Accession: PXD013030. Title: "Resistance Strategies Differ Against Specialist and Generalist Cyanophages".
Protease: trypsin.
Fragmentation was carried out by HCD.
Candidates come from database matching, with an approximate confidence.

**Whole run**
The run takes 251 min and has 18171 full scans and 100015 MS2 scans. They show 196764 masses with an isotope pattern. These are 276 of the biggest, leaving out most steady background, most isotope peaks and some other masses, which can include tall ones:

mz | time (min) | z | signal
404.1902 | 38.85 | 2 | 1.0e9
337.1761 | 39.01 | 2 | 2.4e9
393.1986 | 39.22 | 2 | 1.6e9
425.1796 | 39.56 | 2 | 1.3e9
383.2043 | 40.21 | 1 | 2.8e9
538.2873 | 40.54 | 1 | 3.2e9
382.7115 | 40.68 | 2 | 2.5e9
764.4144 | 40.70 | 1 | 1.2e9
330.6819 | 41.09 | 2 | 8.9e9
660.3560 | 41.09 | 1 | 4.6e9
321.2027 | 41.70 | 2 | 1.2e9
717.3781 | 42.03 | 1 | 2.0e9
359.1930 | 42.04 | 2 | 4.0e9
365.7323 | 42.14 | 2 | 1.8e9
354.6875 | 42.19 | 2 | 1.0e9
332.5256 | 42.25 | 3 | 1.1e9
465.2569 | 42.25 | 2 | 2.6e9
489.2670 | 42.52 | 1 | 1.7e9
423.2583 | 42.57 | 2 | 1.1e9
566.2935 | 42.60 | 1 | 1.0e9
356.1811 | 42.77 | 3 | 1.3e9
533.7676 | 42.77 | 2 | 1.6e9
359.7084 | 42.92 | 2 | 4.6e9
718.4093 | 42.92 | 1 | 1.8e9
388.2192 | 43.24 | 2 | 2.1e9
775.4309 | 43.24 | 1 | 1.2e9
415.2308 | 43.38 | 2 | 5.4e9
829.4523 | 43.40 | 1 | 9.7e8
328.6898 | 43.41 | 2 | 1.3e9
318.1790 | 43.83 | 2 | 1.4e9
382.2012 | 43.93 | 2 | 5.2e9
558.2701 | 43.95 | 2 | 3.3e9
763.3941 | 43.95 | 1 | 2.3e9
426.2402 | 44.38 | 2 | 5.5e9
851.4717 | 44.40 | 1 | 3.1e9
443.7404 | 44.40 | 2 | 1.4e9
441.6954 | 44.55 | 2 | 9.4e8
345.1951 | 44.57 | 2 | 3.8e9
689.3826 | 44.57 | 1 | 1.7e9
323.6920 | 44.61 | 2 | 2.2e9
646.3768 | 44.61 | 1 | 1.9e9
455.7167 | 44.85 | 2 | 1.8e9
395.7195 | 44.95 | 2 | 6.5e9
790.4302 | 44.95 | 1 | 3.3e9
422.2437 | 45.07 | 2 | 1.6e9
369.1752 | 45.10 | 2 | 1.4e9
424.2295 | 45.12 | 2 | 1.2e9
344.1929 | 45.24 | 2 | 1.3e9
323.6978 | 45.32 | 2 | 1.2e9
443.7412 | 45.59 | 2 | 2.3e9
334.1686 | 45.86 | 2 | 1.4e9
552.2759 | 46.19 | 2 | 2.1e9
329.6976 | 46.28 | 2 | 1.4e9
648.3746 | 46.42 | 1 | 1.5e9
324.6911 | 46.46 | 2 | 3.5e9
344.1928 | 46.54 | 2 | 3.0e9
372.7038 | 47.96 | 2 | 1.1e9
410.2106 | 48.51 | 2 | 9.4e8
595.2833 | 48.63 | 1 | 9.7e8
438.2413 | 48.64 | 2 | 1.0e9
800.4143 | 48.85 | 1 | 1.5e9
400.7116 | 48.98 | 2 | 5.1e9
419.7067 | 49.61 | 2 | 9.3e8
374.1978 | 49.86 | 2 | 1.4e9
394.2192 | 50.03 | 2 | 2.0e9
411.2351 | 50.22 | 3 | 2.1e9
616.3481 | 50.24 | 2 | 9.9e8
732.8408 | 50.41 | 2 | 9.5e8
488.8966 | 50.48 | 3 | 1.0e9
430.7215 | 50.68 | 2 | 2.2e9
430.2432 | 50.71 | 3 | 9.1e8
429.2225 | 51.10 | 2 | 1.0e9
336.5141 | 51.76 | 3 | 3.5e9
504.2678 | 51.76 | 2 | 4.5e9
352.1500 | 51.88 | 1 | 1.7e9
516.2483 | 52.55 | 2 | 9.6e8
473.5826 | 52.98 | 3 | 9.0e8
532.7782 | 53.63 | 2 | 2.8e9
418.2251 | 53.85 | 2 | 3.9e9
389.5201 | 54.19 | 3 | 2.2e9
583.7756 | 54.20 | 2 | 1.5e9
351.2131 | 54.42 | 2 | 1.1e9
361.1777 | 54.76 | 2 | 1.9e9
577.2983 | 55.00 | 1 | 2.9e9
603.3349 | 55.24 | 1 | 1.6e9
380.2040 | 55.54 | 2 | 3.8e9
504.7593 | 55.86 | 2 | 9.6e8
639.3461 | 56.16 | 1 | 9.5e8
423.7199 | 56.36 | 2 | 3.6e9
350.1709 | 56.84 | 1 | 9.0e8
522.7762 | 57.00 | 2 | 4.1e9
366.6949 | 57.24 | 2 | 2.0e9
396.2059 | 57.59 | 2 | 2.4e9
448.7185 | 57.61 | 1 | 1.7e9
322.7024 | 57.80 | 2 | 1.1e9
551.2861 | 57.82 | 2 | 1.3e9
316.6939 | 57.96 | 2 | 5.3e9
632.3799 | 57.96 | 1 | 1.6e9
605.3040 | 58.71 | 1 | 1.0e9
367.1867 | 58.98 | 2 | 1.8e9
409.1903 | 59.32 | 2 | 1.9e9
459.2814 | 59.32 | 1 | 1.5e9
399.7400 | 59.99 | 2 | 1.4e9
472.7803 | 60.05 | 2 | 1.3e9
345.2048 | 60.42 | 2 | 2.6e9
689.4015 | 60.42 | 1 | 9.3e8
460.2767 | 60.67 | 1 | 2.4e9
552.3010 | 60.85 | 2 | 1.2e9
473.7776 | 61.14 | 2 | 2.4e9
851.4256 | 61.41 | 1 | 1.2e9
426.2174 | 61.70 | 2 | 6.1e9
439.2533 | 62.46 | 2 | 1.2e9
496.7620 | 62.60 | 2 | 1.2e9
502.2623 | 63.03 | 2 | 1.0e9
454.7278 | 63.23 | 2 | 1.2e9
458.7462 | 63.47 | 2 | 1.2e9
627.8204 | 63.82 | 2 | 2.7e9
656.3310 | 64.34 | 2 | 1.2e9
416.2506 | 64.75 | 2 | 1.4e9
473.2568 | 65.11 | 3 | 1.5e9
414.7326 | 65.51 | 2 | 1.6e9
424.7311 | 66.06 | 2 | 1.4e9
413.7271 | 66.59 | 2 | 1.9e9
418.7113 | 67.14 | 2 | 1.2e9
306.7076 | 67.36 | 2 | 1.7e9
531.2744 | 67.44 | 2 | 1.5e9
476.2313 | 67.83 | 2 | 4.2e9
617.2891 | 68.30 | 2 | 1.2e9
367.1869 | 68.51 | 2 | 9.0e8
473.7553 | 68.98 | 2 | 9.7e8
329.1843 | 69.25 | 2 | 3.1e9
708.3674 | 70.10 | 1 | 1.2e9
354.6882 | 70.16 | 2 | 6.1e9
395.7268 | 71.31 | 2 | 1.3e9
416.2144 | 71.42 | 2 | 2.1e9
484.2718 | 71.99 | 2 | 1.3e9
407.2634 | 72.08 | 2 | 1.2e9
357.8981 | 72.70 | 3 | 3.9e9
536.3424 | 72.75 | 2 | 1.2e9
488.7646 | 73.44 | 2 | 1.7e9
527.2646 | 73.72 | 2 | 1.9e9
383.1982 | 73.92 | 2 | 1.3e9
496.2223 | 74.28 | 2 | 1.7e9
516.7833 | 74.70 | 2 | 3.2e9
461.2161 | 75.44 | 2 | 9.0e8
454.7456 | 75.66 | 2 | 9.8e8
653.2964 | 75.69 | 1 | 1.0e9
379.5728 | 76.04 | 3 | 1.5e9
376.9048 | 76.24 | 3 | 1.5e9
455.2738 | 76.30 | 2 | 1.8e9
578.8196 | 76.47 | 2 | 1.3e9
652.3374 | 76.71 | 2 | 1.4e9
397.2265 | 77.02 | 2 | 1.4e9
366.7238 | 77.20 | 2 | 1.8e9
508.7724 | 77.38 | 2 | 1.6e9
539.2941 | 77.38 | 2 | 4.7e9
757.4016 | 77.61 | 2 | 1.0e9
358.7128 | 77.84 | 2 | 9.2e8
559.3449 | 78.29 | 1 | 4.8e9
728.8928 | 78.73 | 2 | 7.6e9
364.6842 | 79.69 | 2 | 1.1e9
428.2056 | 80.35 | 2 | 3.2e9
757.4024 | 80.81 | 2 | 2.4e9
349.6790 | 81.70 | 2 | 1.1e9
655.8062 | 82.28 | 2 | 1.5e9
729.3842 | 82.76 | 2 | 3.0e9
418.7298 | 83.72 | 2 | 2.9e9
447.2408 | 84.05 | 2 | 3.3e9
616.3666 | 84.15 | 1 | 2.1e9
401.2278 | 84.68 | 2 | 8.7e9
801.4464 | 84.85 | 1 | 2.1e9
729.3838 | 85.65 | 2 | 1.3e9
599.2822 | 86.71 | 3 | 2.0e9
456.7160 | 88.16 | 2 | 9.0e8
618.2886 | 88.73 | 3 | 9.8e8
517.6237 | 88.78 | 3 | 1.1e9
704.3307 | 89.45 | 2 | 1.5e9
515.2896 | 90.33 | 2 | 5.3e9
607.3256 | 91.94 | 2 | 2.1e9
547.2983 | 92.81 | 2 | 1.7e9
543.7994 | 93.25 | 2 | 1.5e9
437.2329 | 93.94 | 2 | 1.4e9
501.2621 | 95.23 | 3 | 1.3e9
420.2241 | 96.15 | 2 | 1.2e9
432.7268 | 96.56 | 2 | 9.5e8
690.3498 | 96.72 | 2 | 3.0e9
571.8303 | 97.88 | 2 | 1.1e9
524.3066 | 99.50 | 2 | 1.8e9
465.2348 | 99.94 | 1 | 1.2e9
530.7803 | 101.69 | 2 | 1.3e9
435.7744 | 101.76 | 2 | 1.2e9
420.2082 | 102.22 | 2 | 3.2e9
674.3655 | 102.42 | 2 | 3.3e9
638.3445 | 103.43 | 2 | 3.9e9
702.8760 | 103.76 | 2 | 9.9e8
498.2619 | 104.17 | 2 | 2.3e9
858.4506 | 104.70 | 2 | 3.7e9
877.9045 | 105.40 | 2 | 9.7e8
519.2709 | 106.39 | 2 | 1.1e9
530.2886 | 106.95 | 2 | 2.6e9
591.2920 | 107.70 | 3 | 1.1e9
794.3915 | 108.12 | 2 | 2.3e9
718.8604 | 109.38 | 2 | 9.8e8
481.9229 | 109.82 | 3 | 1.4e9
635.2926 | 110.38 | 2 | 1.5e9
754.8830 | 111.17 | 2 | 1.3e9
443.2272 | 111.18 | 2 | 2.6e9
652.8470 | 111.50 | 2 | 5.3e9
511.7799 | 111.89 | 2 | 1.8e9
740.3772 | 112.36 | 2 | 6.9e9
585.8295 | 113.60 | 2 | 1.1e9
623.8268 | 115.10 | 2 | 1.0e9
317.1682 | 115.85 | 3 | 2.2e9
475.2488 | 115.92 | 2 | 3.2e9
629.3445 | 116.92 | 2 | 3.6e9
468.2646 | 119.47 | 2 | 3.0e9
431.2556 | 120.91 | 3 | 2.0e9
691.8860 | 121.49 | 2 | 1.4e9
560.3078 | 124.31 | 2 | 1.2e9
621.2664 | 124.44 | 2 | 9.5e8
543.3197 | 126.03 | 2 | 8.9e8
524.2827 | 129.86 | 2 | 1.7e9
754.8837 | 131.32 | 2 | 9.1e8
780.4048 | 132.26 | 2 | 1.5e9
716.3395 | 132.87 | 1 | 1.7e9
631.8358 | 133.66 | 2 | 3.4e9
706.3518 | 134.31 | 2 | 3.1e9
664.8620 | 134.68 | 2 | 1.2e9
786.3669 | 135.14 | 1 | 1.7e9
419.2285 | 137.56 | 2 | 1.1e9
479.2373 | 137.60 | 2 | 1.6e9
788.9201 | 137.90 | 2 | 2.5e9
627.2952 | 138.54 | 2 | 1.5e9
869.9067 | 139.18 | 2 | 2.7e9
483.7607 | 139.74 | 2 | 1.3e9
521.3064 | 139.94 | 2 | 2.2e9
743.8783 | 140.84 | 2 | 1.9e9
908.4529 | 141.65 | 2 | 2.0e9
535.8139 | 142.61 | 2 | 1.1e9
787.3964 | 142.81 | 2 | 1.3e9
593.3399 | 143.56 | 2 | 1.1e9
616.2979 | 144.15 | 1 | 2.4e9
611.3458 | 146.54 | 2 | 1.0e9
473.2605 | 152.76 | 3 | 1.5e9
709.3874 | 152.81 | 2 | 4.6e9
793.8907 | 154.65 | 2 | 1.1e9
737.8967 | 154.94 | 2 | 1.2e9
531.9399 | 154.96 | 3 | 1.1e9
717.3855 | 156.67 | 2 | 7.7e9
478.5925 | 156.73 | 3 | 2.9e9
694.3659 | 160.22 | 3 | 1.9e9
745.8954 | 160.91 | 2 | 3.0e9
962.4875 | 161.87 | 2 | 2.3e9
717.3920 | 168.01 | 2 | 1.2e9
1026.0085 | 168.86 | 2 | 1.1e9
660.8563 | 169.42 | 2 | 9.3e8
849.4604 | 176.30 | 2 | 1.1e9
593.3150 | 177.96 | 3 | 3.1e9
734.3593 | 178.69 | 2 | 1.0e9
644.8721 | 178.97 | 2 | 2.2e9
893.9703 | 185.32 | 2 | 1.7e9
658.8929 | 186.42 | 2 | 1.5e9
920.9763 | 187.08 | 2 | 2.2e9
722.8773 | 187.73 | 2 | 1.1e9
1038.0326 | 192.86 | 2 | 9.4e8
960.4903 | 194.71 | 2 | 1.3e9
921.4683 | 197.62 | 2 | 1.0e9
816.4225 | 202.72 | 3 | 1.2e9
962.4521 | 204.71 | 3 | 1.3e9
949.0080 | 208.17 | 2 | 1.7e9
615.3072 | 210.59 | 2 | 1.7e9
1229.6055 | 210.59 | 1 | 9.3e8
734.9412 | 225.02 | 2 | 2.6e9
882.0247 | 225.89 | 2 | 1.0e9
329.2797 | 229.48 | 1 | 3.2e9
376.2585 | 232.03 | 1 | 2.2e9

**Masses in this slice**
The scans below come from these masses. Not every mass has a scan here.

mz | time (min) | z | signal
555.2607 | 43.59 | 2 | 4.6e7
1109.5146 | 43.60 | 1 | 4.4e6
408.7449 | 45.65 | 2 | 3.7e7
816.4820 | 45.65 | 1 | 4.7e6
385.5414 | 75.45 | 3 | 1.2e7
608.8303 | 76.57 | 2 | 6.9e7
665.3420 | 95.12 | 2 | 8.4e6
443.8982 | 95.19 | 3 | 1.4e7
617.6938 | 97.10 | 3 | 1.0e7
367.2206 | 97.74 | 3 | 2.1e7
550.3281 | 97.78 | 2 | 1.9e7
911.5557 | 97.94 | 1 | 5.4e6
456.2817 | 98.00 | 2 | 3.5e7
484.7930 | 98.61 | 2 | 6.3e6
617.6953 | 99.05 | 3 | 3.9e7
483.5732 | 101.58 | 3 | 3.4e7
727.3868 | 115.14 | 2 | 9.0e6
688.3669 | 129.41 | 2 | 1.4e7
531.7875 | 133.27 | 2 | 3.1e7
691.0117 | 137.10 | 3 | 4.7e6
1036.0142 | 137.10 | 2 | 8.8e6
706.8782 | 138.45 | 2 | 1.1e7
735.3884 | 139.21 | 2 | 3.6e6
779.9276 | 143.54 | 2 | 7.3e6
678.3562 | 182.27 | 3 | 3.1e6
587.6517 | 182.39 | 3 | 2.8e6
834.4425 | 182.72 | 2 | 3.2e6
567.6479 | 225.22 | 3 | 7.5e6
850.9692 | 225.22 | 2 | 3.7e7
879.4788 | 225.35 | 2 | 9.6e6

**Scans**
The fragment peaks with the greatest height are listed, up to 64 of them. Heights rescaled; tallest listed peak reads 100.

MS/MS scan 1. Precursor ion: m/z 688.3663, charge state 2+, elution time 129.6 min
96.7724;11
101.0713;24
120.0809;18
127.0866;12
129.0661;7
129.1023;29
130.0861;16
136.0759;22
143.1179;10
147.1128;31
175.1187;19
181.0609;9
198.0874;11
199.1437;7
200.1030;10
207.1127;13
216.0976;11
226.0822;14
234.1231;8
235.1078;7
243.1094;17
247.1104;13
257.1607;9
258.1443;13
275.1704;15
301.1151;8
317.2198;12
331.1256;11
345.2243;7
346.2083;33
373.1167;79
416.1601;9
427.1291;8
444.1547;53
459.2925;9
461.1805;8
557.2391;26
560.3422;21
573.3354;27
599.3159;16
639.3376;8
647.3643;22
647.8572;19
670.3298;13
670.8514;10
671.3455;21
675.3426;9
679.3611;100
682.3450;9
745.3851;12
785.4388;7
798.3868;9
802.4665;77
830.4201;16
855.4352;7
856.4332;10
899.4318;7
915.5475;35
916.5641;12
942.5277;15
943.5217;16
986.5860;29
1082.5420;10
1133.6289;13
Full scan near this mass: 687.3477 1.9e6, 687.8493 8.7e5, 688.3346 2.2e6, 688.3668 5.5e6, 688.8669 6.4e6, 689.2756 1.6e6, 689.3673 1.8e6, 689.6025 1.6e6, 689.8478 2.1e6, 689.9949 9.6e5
Explained peaks:
m/z 147.1128: y1
m/z 275.1704: y2
m/z 346.2083: y3
m/z 459.2925: y4
m/z 560.3422: y5
m/z 802.4665: y7
m/z 915.5475: y8
m/z 986.5860: y9
m/z 1133.6289: y10
m/z 243.1094: b2
m/z 461.1805: b4
m/z 129.1023: y1-H2O
m/z 130.0861: y1-NH3
m/z 257.1607: y2-H2O
m/z 258.1443: y2-NH3
m/z 785.4388: y7-NH3
m/z 226.0822: b2-NH3
m/z 373.1167: b3-NH3
m/z 444.1547: b4-NH3
m/z 557.2391: b5-NH3
m/z 670.3298: b6-NH3
m/z 798.3868: b7-H2O
m/z 899.4318: b8-H2O
m/z 101.0713: a1
m/z 679.3611: precursor-H2O++
m/z 200.1030: internal AQ
Proposed sequence: QNM(+15.99)ALLETIAQK
ID confidence: confident, 99%

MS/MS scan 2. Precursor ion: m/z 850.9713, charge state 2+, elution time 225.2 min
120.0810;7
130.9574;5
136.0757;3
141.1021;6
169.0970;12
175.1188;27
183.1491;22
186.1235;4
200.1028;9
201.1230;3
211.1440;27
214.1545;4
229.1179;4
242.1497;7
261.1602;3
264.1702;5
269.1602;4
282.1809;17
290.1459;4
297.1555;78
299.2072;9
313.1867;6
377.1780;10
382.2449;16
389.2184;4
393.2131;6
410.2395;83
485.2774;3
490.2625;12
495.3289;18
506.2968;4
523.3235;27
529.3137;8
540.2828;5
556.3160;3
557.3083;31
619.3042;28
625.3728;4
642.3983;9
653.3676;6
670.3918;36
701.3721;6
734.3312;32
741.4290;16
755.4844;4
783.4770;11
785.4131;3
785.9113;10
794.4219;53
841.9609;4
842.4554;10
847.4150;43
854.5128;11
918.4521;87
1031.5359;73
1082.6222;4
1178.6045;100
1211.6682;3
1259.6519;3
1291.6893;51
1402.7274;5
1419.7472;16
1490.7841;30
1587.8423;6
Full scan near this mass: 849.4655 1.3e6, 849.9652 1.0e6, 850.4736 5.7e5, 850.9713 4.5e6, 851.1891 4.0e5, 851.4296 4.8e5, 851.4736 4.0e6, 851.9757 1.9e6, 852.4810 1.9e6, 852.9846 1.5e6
Explained peaks:
m/z 175.1188: y1
m/z 290.1459: y2
m/z 377.1780: y3
m/z 490.2625: y4
m/z 619.3042: y5
m/z 734.3312: y6
m/z 847.4150: y7
m/z 918.4521: y8
m/z 1031.5359: y9
m/z 1178.6045: y10
m/z 1291.6893: y11
m/z 1419.7472: y12
m/z 1490.7841: y13
m/z 1587.8423: y14
m/z 794.4219: y14++
m/z 211.1440: b2
m/z 282.1809: b3
m/z 410.2395: b4
m/z 523.3235: b5
m/z 670.3918: b6
m/z 783.4770: b7
m/z 854.5128: b8
m/z 1082.6222: b10
m/z 1211.6682: b11
m/z 1402.7274: y12-NH3
m/z 701.3721: y12-H2O++
m/z 785.4131: y14-H2O++
m/z 785.9113: y14-NH3++
m/z 264.1702: b3-H2O
m/z 393.2131: b4-NH3
m/z 506.2968: b5-NH3
m/z 653.3676: b6-NH3
m/z 183.1491: a2
m/z 382.2449: a4
m/z 495.3289: a5
m/z 642.3983: a6
m/z 755.4844: a7
m/z 841.9609: precursor-H2O++
m/z 842.4554: precursor-NH3++
m/z 141.1021: internal PA-CO
m/z 169.0970: internal PA
m/z 200.1028: internal AQ
m/z 201.1230: internal LS
m/z 214.1545: internal QL-CO
m/z 229.1179: internal LD
m/z 242.1497: internal QL
m/z 261.1602: internal LF
m/z 297.1555: internal PAQ
m/z 313.1867: internal AQL
m/z 389.2184: internal QLF
m/z 557.3083: internal PAQLF
m/z 120.0810: imm(F)
Proposed sequence: IPAQLFLALDELSDR
ID confidence: fairly confident, 90%

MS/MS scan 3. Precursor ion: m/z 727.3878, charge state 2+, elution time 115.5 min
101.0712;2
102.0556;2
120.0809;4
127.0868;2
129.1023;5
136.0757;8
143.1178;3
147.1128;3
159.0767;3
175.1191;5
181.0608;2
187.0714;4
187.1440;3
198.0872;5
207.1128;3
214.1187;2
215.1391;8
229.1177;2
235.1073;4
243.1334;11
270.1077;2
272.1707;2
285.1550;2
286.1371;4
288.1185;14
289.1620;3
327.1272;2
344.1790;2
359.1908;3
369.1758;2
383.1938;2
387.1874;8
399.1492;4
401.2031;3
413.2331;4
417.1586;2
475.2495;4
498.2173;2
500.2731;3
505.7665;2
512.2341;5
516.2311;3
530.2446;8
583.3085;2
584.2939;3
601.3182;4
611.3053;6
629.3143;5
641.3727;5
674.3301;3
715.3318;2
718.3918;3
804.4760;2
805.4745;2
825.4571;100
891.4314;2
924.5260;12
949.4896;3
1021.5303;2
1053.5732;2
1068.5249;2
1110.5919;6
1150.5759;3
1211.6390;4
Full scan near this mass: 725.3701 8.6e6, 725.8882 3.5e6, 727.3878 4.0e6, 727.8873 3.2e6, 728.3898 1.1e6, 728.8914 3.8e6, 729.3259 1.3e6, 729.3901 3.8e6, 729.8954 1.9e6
Explained peaks:
m/z 175.1191: y1
m/z 289.1620: y2
m/z 641.3727: y6
m/z 825.4571: y8
m/z 413.2331: y8++
m/z 924.5260: y9
m/z 1053.5732: y10
m/z 1110.5919: y11
m/z 1211.6390: y12
m/z 243.1334: b2
m/z 344.1790: b3
m/z 401.2031: b4
m/z 530.2446: b5
m/z 629.3143: b6
m/z 383.1938: b4-H2O
m/z 512.2341: b5-H2O
m/z 611.3053: b6-H2O
m/z 215.1391: a2
m/z 601.3182: a6
m/z 159.0767: internal TG
m/z 187.0714: internal GE
m/z 229.1177: internal EV
m/z 270.1077: internal ETG-H2O
m/z 288.1185: internal ETG
m/z 387.1874: internal TGEV
m/z 417.1586: internal ETGE
m/z 102.0556: imm(E)
Proposed sequence: LETGEVPSPAAINR
ID confidence: confident, 99%

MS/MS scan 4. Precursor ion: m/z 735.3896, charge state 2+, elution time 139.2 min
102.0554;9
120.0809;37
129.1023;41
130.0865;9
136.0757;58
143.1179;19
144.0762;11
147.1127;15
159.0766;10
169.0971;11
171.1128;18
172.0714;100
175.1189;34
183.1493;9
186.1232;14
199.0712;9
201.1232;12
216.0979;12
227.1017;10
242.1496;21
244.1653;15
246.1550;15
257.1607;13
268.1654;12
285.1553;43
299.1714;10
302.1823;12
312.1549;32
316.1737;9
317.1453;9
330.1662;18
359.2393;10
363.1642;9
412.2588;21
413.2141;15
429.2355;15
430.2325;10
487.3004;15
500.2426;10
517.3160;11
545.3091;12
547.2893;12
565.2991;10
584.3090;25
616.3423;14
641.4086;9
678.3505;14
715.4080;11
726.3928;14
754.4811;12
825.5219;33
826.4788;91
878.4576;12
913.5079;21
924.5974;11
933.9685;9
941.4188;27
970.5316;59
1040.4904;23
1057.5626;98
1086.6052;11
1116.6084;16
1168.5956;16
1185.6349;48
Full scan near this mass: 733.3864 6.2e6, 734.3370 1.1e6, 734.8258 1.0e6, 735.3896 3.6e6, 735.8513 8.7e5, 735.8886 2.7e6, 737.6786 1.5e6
Explained peaks:
m/z 175.1189: y1
m/z 246.1550: y2
m/z 359.2393: y3
m/z 487.3004: y4
m/z 616.3423: y5
m/z 826.4788: y7
m/z 913.5079: y8
m/z 970.5316: y9
m/z 1057.5626: y10
m/z 172.0714: b2
m/z 285.1553: b3
m/z 413.2141: b4
m/z 500.2426: b5
m/z 1168.5956: y11-NH3
m/z 584.3090: y11-H2O++
m/z 144.0762: a2
m/z 257.1607: a3
m/z 143.1179: internal GL-CO
m/z 171.1128: internal GL
m/z 216.0979: internal QS
m/z 242.1496: internal LQ
m/z 299.1714: internal GLQ
m/z 102.0554: imm(E)
Proposed sequence: (+57.02)-GGLQSGSPLEQLAR
ID confidence: leaning, 75%

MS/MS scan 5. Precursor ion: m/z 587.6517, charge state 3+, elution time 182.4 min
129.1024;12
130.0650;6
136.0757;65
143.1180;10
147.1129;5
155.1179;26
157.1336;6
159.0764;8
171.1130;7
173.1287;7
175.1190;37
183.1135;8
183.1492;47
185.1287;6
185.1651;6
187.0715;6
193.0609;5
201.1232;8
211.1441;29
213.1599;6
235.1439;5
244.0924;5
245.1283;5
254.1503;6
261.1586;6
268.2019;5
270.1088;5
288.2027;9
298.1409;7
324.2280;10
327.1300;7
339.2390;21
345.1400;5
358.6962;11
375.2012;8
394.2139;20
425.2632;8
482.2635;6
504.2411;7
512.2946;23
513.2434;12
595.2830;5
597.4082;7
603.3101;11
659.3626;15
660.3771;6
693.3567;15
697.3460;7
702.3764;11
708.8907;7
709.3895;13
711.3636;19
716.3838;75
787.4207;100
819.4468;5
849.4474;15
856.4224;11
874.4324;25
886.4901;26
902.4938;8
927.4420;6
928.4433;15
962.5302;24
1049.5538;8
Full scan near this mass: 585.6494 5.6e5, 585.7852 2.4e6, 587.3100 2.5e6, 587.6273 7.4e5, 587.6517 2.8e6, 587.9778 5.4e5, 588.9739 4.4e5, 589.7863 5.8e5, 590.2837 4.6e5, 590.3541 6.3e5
Explained peaks: no assignments
Proposed sequence: unassigned

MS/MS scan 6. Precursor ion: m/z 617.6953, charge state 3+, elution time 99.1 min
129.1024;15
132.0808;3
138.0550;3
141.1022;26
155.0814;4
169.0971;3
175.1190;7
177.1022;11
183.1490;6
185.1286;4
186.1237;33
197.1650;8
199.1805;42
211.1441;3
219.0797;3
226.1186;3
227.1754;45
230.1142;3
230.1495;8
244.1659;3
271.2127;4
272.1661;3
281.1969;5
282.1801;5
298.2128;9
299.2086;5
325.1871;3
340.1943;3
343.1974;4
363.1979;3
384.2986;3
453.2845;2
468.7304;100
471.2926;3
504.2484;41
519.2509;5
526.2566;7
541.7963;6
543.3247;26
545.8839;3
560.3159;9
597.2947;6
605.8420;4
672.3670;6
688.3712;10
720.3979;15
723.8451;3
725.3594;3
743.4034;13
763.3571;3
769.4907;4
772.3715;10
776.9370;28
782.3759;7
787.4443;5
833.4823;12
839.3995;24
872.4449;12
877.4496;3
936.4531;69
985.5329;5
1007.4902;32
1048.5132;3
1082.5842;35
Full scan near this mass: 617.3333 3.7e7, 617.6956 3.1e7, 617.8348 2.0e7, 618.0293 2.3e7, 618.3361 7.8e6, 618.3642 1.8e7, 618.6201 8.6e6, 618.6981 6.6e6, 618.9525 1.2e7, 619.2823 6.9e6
Explained peaks:
m/z 175.1190: y1
m/z 543.3247: y5
m/z 272.1661: y5++
m/z 672.3670: y6
m/z 743.4034: y7
m/z 872.4449: y8
m/z 985.5329: y9
m/z 1082.5842: y10
m/z 541.7963: y10++
m/z 605.8420: y11++
m/z 720.3979: y14++
m/z 776.9370: y15++
m/z 833.4823: y16++
m/z 299.2086: b2
m/z 769.4907: b7
m/z 186.1237: y3-H2O++
m/z 363.1979: y7-H2O++
m/z 281.1969: b2-H2O
m/z 282.1801: b2-NH3
m/z 141.1022: b2-H2O++
m/z 271.2127: a2
m/z 384.2986: a3
m/z 230.1142: internal GAT
m/z 343.1974: internal IGAT
Proposed sequence: K(+57.02)LIGATKPLEAEPGTIR
ID confidence: tentative, 60%
Next best: (+57.02)-KLIGATKPLEAEPGTIR (doubtful, 30%)
Same sequence; the site is what is uncertain.

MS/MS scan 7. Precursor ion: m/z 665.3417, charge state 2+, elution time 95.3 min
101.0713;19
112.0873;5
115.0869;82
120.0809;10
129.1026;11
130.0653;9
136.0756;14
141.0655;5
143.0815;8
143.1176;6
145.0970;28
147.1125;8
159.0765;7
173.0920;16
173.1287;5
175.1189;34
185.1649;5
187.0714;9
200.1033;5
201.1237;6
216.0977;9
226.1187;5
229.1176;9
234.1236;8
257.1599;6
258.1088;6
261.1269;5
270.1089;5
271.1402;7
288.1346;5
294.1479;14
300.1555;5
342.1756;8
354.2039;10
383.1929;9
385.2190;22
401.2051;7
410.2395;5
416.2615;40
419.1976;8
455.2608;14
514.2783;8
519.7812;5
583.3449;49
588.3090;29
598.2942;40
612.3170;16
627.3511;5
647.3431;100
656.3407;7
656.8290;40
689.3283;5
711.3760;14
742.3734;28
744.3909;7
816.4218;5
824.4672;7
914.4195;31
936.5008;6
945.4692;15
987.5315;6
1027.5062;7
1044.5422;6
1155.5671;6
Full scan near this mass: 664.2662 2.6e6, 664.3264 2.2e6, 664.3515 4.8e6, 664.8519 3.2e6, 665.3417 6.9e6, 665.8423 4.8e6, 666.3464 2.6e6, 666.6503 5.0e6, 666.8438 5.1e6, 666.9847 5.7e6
Explained peaks:
m/z 175.1189: y1
m/z 416.2615: y3
m/z 588.3090: y5
m/z 816.4218: y7
m/z 945.4692: y8
m/z 385.2190: b3
m/z 627.3511: b5
m/z 742.3734: b6
m/z 914.4195: b8
m/z 1027.5062: b9
m/z 1155.5671: b10
m/z 656.3407: precursor-H2O++
m/z 656.8290: precursor-NH3++
m/z 101.0713: imm(Q)
m/z 112.0873: imm(R-NH3)
Proposed sequence: RLDEIDGDLQR
ID confidence: confident, 99%

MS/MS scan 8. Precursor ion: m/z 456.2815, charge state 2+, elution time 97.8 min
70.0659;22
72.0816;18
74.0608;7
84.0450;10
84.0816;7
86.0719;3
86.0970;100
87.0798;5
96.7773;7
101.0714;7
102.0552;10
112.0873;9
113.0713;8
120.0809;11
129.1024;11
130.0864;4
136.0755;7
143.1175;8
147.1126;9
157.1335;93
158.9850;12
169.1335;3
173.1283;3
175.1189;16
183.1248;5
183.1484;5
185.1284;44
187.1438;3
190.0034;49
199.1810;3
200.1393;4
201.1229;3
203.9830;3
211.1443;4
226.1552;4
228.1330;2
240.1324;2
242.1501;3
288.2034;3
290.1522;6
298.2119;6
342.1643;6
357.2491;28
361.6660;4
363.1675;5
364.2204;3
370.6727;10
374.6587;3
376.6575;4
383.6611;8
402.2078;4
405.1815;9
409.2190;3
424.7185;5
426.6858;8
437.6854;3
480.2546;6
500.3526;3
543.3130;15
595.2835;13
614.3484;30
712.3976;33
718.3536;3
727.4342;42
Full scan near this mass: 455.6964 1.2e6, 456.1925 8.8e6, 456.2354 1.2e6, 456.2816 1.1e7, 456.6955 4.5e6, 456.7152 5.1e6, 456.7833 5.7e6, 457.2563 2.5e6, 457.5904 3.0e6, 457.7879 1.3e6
Explained peaks:
m/z 147.1126: y1
m/z 357.2491: y3
m/z 543.3130: y5
m/z 614.3484: y6
m/z 727.4342: y7
m/z 364.2204: y7++
m/z 185.1284: b2
m/z 298.2119: b3
m/z 129.1024: y1-H2O
m/z 130.0864: y1-NH3
m/z 157.1335: a2
m/z 183.1484: internal PI-CO
m/z 211.1443: internal PI
m/z 242.1501: internal LAG
m/z 70.0659: imm(P)
m/z 84.0450: imm(E-H2O)
m/z 84.0816: imm(K-NH3)
m/z 86.0970: imm(L/I)
m/z 102.0552: imm(E)
Proposed sequence: AILAGEPIK
ID confidence: fairly confident, 95%

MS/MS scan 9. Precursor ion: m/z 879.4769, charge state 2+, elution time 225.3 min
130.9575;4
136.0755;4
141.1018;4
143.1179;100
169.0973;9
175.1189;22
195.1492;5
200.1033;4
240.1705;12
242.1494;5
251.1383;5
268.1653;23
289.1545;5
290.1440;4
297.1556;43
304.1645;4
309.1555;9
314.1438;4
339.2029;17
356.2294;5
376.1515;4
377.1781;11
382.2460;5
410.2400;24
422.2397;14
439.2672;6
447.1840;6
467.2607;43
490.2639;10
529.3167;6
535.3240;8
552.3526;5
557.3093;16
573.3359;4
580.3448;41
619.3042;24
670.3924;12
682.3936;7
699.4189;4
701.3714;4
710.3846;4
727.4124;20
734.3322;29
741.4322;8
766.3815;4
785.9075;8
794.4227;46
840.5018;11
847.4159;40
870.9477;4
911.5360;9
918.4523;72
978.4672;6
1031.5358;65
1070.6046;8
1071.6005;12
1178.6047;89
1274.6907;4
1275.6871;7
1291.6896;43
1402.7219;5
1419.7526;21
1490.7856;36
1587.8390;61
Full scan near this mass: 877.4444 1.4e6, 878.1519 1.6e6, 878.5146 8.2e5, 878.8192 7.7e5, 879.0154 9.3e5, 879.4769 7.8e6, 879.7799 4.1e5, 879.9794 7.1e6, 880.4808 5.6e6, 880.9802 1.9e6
Relative to scan 2, the neutral mass is about 57.01 Da heavier. The peaks in common include that scan's y8, y9, y10, y11, y12, y13, y14 and y14++. Moved by the same mass: that scan's b4 to 467.2607, b5 to 580.3448, b6 to 727.4124, b7 to 840.5018, b8 to 911.5360.
Explained peaks:
m/z 175.1189: y1
m/z 290.1440: y2
m/z 377.1781: y3
m/z 490.2639: y4
m/z 619.3042: y5
m/z 734.3322: y6
m/z 847.4159: y7
m/z 918.4523: y8
m/z 1031.5358: y9
m/z 1178.6047: y10
m/z 1291.6896: y11
m/z 1419.7526: y12
m/z 710.3846: y12++
m/z 1490.7856: y13
m/z 1587.8390: y14
m/z 794.4227: y14++
m/z 268.1653: b2
m/z 339.2029: b3
m/z 467.2607: b4
m/z 580.3448: b5
m/z 727.4124: b6
m/z 840.5018: b7
m/z 911.5360: b8
m/z 1402.7219: y12-NH3
m/z 701.3714: y12-H2O++
m/z 785.9075: y14-NH3++
m/z 143.1179: a1
m/z 240.1705: a2
m/z 439.2672: a4
m/z 552.3526: a5
m/z 699.4189: a6
m/z 141.1018: internal PA-CO
m/z 169.0973: internal PA
m/z 200.1033: internal AQ
m/z 242.1494: internal QL
m/z 297.1556: internal PAQ
m/z 410.2400: internal PAQL
m/z 557.3093: internal PAQLF
m/z 670.3924: internal PAQLFL
Proposed sequence: (+57.02)-IPAQLFLALDELSDR
ID confidence: fairly confident, 85%

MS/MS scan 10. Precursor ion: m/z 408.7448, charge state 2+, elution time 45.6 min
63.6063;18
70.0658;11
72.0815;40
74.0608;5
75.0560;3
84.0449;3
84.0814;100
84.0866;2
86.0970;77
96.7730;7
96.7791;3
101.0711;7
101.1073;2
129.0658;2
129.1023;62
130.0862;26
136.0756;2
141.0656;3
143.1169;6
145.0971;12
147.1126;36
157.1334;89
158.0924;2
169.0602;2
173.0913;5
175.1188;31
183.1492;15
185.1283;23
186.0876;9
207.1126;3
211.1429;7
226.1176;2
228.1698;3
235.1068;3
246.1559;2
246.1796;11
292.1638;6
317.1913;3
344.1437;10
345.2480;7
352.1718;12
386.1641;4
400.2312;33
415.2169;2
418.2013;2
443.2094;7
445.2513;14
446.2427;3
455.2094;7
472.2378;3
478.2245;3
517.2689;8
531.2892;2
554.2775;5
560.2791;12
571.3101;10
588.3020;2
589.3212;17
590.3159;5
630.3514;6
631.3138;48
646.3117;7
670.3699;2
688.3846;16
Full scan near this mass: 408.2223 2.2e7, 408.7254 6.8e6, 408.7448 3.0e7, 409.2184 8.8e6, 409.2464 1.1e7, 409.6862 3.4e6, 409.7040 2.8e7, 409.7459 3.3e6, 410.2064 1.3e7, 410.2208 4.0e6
Explained peaks:
m/z 147.1126: y1
m/z 246.1796: y2
m/z 345.2480: y3
m/z 589.3212: y5
m/z 688.3846: y6
m/z 228.1698: b2
m/z 472.2378: b4
m/z 571.3101: b5
m/z 670.3699: b6
m/z 129.1023: y1-H2O
m/z 130.0862: y1-NH3
m/z 211.1429: b2-NH3
m/z 455.2094: b4-NH3
m/z 554.2775: b5-NH3
m/z 101.1073: a1
m/z 400.2312: precursor-NH3++
m/z 344.1437: internal VED
m/z 443.2094: internal VEDV
m/z 72.0815: imm(V)
m/z 84.0449: imm(E-H2O)
m/z 84.0814: imm(K-NH3)
Proposed sequence: KVEDVVK
ID confidence: fairly confident, 95%

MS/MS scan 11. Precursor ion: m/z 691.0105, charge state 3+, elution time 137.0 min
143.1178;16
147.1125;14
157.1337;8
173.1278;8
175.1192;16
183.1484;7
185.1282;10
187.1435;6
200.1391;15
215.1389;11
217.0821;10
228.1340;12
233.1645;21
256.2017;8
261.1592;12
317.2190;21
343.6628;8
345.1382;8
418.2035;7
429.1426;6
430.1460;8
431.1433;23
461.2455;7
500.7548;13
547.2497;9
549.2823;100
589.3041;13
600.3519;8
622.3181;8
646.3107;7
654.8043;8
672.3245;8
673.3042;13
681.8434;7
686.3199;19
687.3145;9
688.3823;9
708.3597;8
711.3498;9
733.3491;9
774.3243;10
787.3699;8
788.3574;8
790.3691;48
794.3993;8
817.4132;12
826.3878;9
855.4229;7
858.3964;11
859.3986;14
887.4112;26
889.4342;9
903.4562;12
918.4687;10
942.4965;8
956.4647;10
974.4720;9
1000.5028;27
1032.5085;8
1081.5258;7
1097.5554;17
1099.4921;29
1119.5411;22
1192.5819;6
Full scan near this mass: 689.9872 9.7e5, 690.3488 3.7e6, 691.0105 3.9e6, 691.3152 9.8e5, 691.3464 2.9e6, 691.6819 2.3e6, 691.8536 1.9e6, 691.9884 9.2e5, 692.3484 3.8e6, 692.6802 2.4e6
Explained peaks:
m/z 175.1192: y1
m/z 418.2035: y3
m/z 547.2497: y4
m/z 646.3107: y5
m/z 733.3491: y6
m/z 790.3691: y7
m/z 903.4562: y8
m/z 1000.5028: y9
m/z 500.7548: y9++
m/z 1097.5554: y10
m/z 549.2823: y10++
m/z 215.1389: b2
m/z 974.4720: b9
m/z 956.4647: b9-H2O
m/z 187.1435: a2
Proposed sequence: ITSLAEETEPPIGSVENER
ID confidence: confident, 99%

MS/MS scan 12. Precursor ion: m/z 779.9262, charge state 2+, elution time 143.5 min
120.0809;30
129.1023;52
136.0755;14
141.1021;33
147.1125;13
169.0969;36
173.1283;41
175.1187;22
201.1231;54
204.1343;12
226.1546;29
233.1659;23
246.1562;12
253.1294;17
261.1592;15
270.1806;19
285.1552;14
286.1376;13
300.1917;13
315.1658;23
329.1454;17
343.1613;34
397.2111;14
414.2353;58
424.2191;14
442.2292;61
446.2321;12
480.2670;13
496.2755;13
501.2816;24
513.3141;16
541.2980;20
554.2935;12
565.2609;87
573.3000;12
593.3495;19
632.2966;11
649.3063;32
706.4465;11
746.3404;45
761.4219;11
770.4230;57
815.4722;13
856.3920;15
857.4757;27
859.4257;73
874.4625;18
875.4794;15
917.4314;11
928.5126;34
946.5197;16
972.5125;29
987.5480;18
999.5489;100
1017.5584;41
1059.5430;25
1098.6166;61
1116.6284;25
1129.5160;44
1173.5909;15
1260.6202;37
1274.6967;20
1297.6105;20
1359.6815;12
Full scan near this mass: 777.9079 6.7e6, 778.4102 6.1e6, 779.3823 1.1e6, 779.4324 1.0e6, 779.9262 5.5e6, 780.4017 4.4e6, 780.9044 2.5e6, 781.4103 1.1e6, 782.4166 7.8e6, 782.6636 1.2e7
Explained peaks:
m/z 175.1187: y1
m/z 573.3000: y5
m/z 874.4625: y8
m/z 987.5480: y9
m/z 1274.6967: y12
m/z 285.1552: b2
m/z 554.2935: b5-H2O
m/z 129.1023: a1
Proposed sequence: (+57.02)-VQSSLLSLTPATER
ID confidence: tentative, 40%

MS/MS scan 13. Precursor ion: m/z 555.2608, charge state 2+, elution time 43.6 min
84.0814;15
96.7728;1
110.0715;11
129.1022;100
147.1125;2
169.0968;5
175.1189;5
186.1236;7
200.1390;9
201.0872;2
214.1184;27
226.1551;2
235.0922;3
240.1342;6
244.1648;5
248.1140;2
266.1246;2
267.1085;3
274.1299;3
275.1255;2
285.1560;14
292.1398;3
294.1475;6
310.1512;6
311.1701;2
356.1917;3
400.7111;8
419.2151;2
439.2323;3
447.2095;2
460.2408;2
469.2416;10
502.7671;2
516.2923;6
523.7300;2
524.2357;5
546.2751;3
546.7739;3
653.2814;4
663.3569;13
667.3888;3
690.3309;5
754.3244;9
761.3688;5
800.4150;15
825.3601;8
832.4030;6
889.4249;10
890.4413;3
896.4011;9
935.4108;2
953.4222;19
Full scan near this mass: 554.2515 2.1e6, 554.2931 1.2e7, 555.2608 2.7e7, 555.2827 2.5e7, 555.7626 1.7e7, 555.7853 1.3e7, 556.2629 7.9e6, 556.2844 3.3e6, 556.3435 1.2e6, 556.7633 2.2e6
Explained peaks:
m/z 147.1125: y1
m/z 294.1475: y2
m/z 524.2357: y4
m/z 653.2814: y5
m/z 754.3244: y6
m/z 825.3601: y7
m/z 896.4011: y8
m/z 953.4222: y9
m/z 214.1184: b2
m/z 285.1560: b3
m/z 356.1917: b4
m/z 460.2408: y4-CH4SO
m/z 690.3309: y6-CH4SO
m/z 761.3688: y7-CH4SO
m/z 832.4030: y8-CH4SO
m/z 889.4249: y9-CH4SO
m/z 935.4108: y9-H2O
m/z 439.2323: b5-H2O
m/z 129.1022: a1
m/z 186.1236: a2
m/z 84.0814: imm(K-NH3)
Proposed sequence: (+57.02)-VGAATETEM(+15.99)K
ID confidence: fairly confident, 85%

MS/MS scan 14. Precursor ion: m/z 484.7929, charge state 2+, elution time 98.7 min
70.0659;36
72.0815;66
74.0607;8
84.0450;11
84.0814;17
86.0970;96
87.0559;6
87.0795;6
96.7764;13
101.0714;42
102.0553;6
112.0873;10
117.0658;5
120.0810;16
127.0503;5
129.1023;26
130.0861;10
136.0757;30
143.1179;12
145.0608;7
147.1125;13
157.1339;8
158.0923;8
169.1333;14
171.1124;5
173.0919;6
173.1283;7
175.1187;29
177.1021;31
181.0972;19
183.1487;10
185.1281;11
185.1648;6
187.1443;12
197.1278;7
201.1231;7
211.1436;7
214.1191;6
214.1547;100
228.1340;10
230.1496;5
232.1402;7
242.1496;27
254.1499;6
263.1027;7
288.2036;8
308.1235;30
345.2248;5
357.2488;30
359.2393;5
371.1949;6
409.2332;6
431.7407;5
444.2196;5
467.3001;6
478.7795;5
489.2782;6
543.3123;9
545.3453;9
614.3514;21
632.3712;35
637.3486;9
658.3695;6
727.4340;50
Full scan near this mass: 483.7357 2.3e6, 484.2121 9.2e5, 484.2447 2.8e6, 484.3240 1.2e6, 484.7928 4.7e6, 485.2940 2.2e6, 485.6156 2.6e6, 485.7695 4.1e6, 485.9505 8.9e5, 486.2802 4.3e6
Relative to scan 8, the neutral mass is about 57.02 Da heavier. Shared peaks include that scan's y1, y3, y5, y6 and y7. Shifted by that mass: that scan's b2 to 242.1496.
Explained peaks:
m/z 147.1125: y1
m/z 357.2488: y3
m/z 543.3123: y5
m/z 614.3514: y6
m/z 727.4340: y7
m/z 242.1496: b2
m/z 129.1023: y1-H2O
m/z 130.0861: y1-NH3
m/z 101.0714: a1
m/z 214.1547: a2
m/z 157.1339: internal LA-CO
m/z 183.1487: internal PI-CO
m/z 185.1281: internal LA
m/z 211.1436: internal PI
m/z 371.1949: internal LAGE
m/z 70.0659: imm(P)
m/z 84.0450: imm(E-H2O)
m/z 84.0814: imm(K-NH3)
m/z 86.0970: imm(L/I)
m/z 102.0553: imm(E)
Proposed sequence: (+57.02)-AILAGEPIK
ID confidence: leaning, 65%

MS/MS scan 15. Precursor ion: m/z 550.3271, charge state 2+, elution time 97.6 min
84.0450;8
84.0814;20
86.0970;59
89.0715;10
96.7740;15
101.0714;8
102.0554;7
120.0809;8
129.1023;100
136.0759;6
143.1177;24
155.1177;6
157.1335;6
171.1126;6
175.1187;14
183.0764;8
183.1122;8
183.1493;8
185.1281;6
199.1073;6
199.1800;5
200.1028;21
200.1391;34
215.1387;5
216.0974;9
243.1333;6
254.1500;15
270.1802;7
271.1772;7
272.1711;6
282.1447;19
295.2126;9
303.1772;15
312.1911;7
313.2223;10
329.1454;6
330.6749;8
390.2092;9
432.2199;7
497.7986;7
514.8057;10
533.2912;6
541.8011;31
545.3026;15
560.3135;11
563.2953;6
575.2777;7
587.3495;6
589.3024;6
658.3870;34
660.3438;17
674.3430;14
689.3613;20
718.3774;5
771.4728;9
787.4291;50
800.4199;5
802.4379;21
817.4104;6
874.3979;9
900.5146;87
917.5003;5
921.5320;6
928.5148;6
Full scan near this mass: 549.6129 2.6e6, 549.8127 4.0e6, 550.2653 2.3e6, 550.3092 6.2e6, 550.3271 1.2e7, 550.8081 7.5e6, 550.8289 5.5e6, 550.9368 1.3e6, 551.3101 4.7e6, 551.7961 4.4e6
Explained peaks:
m/z 175.1187: y1
m/z 303.1772: y2
m/z 432.2199: y3
m/z 545.3026: y4
m/z 658.3870: y5
m/z 787.4291: y6
m/z 900.5146: y7
m/z 514.8057: y8++
m/z 200.1391: b2
m/z 313.2223: b3
m/z 183.1122: b2-NH3
m/z 295.2126: b3-H2O
m/z 84.0450: imm(E-H2O)
m/z 84.0814: imm(K-NH3)
m/z 86.0970: imm(L/I)
m/z 101.0714: imm(Q)
m/z 102.0554: imm(E)
Proposed sequence: AKLELLEQR
ID confidence: confident, 99%

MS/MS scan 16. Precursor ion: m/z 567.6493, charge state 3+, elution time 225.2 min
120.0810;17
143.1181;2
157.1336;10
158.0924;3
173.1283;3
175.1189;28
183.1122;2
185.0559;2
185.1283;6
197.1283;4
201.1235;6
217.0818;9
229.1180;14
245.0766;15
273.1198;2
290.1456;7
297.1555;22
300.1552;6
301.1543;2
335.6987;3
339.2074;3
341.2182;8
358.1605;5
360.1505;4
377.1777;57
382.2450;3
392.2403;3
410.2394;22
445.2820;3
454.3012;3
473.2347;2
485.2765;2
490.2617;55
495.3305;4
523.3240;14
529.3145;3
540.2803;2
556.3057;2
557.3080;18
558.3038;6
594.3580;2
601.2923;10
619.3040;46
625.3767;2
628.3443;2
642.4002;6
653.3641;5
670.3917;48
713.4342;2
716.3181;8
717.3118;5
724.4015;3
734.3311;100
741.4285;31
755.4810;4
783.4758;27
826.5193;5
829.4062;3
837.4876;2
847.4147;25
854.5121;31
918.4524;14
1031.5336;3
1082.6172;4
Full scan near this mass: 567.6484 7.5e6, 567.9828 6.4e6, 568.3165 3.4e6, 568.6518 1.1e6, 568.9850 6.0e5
The same neutral mass as scan 2, in a different charge state and at about the same time. Shared peaks include scan 2's y2, y3, y4, y5, y6, y7, y8 and y9.
Explained peaks:
m/z 175.1189: y1
m/z 290.1456: y2
m/z 377.1777: y3
m/z 490.2617: y4
m/z 619.3040: y5
m/z 734.3311: y6
m/z 847.4147: y7
m/z 918.4524: y8
m/z 1031.5336: y9
m/z 410.2394: b4
m/z 523.3240: b5
m/z 670.3917: b6
m/z 783.4758: b7
m/z 854.5121: b8
m/z 1082.6172: b10
m/z 158.0924: y1-NH3
m/z 273.1198: y2-NH3
m/z 360.1505: y3-NH3
m/z 473.2347: y4-NH3
m/z 601.2923: y5-H2O
m/z 301.1543: y5-H2O++
m/z 716.3181: y6-H2O
m/z 829.4062: y7-H2O
m/z 653.3641: b6-NH3
m/z 837.4876: b8-NH3
m/z 382.2450: a4
m/z 495.3305: a5
m/z 642.4002: a6
m/z 755.4810: a7
m/z 826.5193: a8
m/z 157.1336: internal LA-CO
m/z 173.1283: internal LS-CO
m/z 183.1122: internal LS-H2O
m/z 185.1283: internal LA
m/z 201.1235: internal LS
m/z 217.0818: internal DE-CO
m/z 229.1180: internal LD
m/z 245.0766: internal DE
m/z 297.1555: internal PAQ
m/z 300.1552: internal ALD
m/z 358.1605: internal LDE
m/z 445.2820: internal LFLA
m/z 557.3080: internal PAQLF
m/z 120.0810: imm(F)
Proposed sequence: IPAQLFLALDELSDR
ID confidence: fairly confident, 90%

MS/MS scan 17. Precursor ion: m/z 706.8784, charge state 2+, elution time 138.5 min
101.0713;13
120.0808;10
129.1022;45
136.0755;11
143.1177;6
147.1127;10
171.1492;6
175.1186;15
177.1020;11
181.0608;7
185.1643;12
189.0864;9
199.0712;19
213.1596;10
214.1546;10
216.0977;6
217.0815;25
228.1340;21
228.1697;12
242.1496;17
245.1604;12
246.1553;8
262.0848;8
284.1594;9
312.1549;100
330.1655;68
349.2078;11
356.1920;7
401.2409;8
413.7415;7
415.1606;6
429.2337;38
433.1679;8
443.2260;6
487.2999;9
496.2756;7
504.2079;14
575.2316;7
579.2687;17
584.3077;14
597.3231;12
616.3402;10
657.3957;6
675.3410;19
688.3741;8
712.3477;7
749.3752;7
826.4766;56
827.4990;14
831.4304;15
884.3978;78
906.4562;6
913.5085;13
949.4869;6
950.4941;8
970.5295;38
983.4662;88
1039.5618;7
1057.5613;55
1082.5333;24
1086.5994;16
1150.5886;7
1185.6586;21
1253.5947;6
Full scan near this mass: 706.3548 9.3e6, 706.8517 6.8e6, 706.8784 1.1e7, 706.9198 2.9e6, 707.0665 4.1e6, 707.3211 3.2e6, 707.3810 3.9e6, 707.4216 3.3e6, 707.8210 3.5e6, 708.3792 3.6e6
Explained peaks:
m/z 175.1186: y1
m/z 246.1553: y2
m/z 487.2999: y4
m/z 616.3402: y5
m/z 826.4766: y7
m/z 413.7415: y7++
m/z 913.5085: y8
m/z 970.5295: y9
m/z 1057.5613: y10
m/z 228.1340: b3
m/z 356.1920: b4
m/z 443.2260: b5
m/z 584.3077: y11-H2O++
m/z 101.0713: imm(Q)
Proposed sequence: GGLQSGSPLEQLAR
ID confidence: confident, 99%
Likely also present: DTLVVGDDTFTTK/2 at m/z 706.35, with y1 147.1127, b2 217.0815, b3 330.1655, y3 349.2078, b4 429.2337, y4 496.2756, y5 597.3231, y6 712.3477, y8 884.3978, y9 983.4662, y10 1082.5333

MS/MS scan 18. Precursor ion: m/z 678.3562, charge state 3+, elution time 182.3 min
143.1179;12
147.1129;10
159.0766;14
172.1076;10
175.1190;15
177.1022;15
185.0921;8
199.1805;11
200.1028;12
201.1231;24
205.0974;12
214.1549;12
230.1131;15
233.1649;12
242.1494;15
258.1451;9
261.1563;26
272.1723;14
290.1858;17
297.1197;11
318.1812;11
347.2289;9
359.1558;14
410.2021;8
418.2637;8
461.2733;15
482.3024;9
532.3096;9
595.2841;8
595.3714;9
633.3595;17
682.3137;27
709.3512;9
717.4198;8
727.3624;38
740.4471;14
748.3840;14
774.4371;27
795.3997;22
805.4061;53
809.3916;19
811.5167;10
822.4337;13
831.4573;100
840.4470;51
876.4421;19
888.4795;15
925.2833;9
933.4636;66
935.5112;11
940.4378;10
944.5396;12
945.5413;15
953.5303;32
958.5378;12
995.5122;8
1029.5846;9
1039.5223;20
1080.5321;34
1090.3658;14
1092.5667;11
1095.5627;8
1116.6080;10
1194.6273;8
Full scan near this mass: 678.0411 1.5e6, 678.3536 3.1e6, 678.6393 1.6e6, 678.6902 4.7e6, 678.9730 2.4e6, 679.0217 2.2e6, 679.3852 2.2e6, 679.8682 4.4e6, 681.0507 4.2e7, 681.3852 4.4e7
Explained peaks:
m/z 147.1129: y1
m/z 261.1563: y2
m/z 461.2733: y4
m/z 532.3096: y5
m/z 633.3595: y6
m/z 748.3840: y7
m/z 805.4061: y8
m/z 876.4421: y9
m/z 933.4636: y10
m/z 1080.5321: y11
m/z 159.0766: b2
m/z 230.1131: b3
m/z 359.1558: b4
m/z 727.3624: b8
m/z 840.4470: b9
m/z 953.5303: b10
m/z 258.1451: y5-NH3++
m/z 709.3512: b8-H2O
m/z 822.4337: b9-H2O
m/z 935.5112: b10-H2O
m/z 177.1022: internal FG-CO
m/z 201.1231: internal TV
m/z 205.0974: internal FG
m/z 318.1812: internal LFG
Proposed sequence: TGAEPGTLLLFGAGDTATVNK
ID confidence: confident, 99%

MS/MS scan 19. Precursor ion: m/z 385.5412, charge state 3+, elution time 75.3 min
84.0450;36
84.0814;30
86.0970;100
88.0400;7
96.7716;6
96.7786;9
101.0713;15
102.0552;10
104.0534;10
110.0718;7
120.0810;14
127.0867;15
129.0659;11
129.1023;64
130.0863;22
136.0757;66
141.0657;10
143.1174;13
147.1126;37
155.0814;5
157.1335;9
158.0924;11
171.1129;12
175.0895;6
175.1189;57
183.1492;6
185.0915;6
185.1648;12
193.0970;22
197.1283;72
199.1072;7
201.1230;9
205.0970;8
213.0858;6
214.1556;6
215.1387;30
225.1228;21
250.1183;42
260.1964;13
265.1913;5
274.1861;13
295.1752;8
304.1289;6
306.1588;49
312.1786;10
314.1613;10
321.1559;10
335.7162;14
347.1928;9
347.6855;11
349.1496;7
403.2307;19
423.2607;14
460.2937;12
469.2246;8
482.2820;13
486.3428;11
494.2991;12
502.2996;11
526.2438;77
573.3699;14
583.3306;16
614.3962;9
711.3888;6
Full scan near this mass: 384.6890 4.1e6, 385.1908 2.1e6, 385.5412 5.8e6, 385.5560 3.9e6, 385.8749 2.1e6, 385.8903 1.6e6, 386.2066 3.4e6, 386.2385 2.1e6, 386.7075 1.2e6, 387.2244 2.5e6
Explained peaks:
m/z 175.1189: y1
m/z 312.1786: y2
m/z 482.2820: y4
m/z 583.3306: y5
m/z 711.3888: y6
m/z 158.0924: y1-NH3
m/z 347.1928: y6-H2O++
m/z 347.6855: y6-NH3++
m/z 225.1228: b2-NH3
m/z 295.1752: b3-H2O
m/z 101.0713: a1
m/z 214.1556: a2
m/z 84.0450: imm(Q-NH3)
m/z 86.0970: imm(L/I)
m/z 104.0534: imm(M)
m/z 110.0718: imm(H)
Proposed sequence: QLAMQTGLHR
ID confidence: confident, 99%

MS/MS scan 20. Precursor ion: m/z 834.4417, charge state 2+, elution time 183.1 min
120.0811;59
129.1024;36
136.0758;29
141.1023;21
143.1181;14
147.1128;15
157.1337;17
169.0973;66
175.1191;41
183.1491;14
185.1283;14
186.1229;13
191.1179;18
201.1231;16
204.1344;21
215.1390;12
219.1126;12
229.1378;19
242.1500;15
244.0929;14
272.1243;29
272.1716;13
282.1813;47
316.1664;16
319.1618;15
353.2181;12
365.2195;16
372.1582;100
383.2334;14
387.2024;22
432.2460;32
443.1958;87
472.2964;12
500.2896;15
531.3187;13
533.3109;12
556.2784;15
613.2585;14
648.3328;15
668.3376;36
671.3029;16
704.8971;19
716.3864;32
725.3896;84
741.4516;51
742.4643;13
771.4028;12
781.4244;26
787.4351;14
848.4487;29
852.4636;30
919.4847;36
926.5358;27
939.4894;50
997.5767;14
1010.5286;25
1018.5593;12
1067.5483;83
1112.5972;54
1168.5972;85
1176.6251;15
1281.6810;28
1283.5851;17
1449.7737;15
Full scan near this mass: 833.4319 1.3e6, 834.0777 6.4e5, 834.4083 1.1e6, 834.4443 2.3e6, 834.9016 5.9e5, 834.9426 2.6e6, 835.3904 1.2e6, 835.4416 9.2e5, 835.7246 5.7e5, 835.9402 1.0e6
Explained peaks:
m/z 175.1191: y1
m/z 668.3376: y6
m/z 781.4244: y7
m/z 852.4636: y8
m/z 939.4894: y9
m/z 1010.5286: y10
m/z 1067.5483: y11
m/z 1168.5972: y12
m/z 1281.6810: y13
m/z 1449.7737: y15
m/z 725.3896: y15++
m/z 219.1126: b2
m/z 316.1664: b3
m/z 387.2024: b4
m/z 500.2896: b5
m/z 716.3864: y15-H2O++
m/z 191.1179: a2
m/z 282.1813: internal PAL
m/z 120.0811: imm(F)
Proposed sequence: AFPALTGASAISFASTR
ID confidence: confident, 99%

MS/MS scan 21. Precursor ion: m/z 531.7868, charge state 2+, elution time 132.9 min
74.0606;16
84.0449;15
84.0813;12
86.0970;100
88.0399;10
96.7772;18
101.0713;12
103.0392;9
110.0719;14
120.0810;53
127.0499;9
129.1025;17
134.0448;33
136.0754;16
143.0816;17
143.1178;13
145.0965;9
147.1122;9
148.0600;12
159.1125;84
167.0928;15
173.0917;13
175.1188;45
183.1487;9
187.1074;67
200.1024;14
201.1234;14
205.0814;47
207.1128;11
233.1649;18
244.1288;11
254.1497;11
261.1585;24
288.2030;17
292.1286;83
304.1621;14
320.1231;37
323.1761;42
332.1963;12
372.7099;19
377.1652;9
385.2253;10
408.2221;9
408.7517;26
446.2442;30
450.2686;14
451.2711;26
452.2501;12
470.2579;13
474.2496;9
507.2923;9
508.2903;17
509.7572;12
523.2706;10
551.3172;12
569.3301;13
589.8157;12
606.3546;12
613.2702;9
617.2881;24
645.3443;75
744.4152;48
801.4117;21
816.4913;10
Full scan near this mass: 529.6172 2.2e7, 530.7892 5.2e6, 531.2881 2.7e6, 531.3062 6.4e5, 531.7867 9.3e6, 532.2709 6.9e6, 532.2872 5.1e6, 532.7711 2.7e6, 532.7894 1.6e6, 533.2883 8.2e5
Explained peaks:
m/z 134.0448: y1
m/z 205.0814: y2
m/z 377.1652: y4
m/z 187.1074: b2
m/z 470.2579: b5-H2O
m/z 569.3301: b6-H2O
m/z 159.1125: a2
m/z 523.2706: precursor-NH3++
m/z 74.0606: imm(T)
m/z 88.0399: imm(D)
Proposed sequence: SVVTTVVTAAD
ID confidence: leaning, 65%

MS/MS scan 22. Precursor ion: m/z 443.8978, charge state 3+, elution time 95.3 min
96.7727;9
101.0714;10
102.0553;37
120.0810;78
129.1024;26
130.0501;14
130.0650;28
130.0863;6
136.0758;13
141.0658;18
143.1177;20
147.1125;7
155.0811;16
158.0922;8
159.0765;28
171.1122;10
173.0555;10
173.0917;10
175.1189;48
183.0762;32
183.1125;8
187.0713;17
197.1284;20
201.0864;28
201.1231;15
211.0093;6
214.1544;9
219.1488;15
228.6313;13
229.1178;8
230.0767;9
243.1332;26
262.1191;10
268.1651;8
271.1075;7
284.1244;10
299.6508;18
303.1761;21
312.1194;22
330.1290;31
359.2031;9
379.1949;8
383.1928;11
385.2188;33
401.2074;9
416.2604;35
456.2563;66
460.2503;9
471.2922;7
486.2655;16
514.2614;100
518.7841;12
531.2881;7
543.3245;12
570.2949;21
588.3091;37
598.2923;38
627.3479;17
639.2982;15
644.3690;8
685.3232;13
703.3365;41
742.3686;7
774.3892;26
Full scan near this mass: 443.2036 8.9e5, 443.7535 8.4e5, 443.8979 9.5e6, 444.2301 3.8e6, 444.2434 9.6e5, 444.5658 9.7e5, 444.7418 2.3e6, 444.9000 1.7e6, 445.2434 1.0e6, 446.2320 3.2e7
Same neutral mass as scan 7, in a different charge state and at about the same time. The peaks in common include scan 7's b3, b5, b6, y1, y3 and y5.
Explained peaks:
m/z 175.1189: y1
m/z 303.1761: y2
m/z 416.2604: y3
m/z 531.2881: y4
m/z 588.3091: y5
m/z 703.3365: y6
m/z 385.2188: b3
m/z 514.2614: b4
m/z 627.3479: b5
m/z 742.3686: b6
m/z 158.0922: y1-NH3
m/z 570.2949: y5-H2O
m/z 685.3232: y6-H2O
m/z 486.2655: a4
m/z 101.0714: imm(Q)
m/z 102.0553: imm(E)
Proposed sequence: RLDEIDGDLQR
ID confidence: confident, 99%

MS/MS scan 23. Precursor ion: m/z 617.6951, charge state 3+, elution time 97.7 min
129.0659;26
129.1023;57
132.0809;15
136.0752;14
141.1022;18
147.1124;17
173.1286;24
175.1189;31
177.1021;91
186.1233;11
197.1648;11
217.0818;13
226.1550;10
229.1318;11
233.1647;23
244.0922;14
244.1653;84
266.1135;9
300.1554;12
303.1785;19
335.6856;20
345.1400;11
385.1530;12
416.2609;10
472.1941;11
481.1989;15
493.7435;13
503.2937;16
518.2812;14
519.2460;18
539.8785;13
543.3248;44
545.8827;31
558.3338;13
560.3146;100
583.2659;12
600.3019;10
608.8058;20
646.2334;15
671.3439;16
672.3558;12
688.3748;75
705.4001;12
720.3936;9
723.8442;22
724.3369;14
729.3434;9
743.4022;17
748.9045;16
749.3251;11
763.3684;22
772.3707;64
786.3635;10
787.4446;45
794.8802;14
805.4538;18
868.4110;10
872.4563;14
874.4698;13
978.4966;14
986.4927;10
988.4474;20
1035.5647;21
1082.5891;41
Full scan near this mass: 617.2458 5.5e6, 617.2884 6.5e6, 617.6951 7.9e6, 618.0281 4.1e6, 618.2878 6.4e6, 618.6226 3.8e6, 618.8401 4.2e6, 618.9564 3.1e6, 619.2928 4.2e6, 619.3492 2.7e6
Explained peaks:
m/z 175.1189: y1
m/z 543.3248: y5
m/z 672.3558: y6
m/z 743.4022: y7
m/z 872.4563: y8
m/z 1082.5891: y10
m/z 720.3936: y13++
m/z 748.9045: y14++
m/z 805.4538: y15++
m/z 186.1233: y3-H2O++
m/z 233.1647: b5-H2O++
Proposed sequence: KLIGATK(+57.02)PLEAEPGTIR
ID confidence: leaning, 70%

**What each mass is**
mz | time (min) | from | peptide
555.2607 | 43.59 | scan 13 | (+57.02)-VGAATETEM(+15.99)K
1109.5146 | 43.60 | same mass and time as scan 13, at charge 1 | (+57.02)-VGAATETEM(+15.99)K
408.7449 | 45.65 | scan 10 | KVEDVVK
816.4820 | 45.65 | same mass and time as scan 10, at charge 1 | KVEDVVK
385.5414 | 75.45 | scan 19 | QLAMQTGLHR
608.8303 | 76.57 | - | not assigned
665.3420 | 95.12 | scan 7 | RLDEIDGDLQR
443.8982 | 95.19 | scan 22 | RLDEIDGDLQR
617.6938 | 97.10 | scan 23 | KLIGATK(+57.02)PLEAEPGTIR (uncertain)
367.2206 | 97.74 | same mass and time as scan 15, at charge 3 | AKLELLEQR
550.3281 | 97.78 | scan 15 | AKLELLEQR
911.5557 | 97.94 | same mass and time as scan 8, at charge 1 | AILAGEPIK
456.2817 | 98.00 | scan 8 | AILAGEPIK
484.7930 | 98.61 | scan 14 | (+57.02)-AILAGEPIK (uncertain)
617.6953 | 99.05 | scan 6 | K(+57.02)LIGATKPLEAEPGTIR (site uncertain)
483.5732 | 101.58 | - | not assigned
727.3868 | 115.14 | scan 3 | LETGEVPSPAAINR
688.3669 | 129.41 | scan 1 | QNM(+15.99)ALLETIAQK
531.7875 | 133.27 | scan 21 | SVVTTVVTAAD (uncertain)
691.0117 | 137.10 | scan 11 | ITSLAEETEPPIGSVENER
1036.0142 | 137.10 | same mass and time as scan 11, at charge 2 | ITSLAEETEPPIGSVENER
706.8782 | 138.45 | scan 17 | GGLQSGSPLEQLAR
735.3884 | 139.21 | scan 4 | (+57.02)-GGLQSGSPLEQLAR (uncertain)
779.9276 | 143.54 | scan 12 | (+57.02)-VQSSLLSLTPATER (only a guess)
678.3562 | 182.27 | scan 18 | TGAEPGTLLLFGAGDTATVNK
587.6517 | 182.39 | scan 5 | not assigned
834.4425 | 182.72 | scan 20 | AFPALTGASAISFASTR
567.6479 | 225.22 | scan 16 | IPAQLFLALDELSDR
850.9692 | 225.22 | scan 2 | IPAQLFLALDELSDR
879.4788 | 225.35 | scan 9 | (+57.02)-IPAQLFLALDELSDR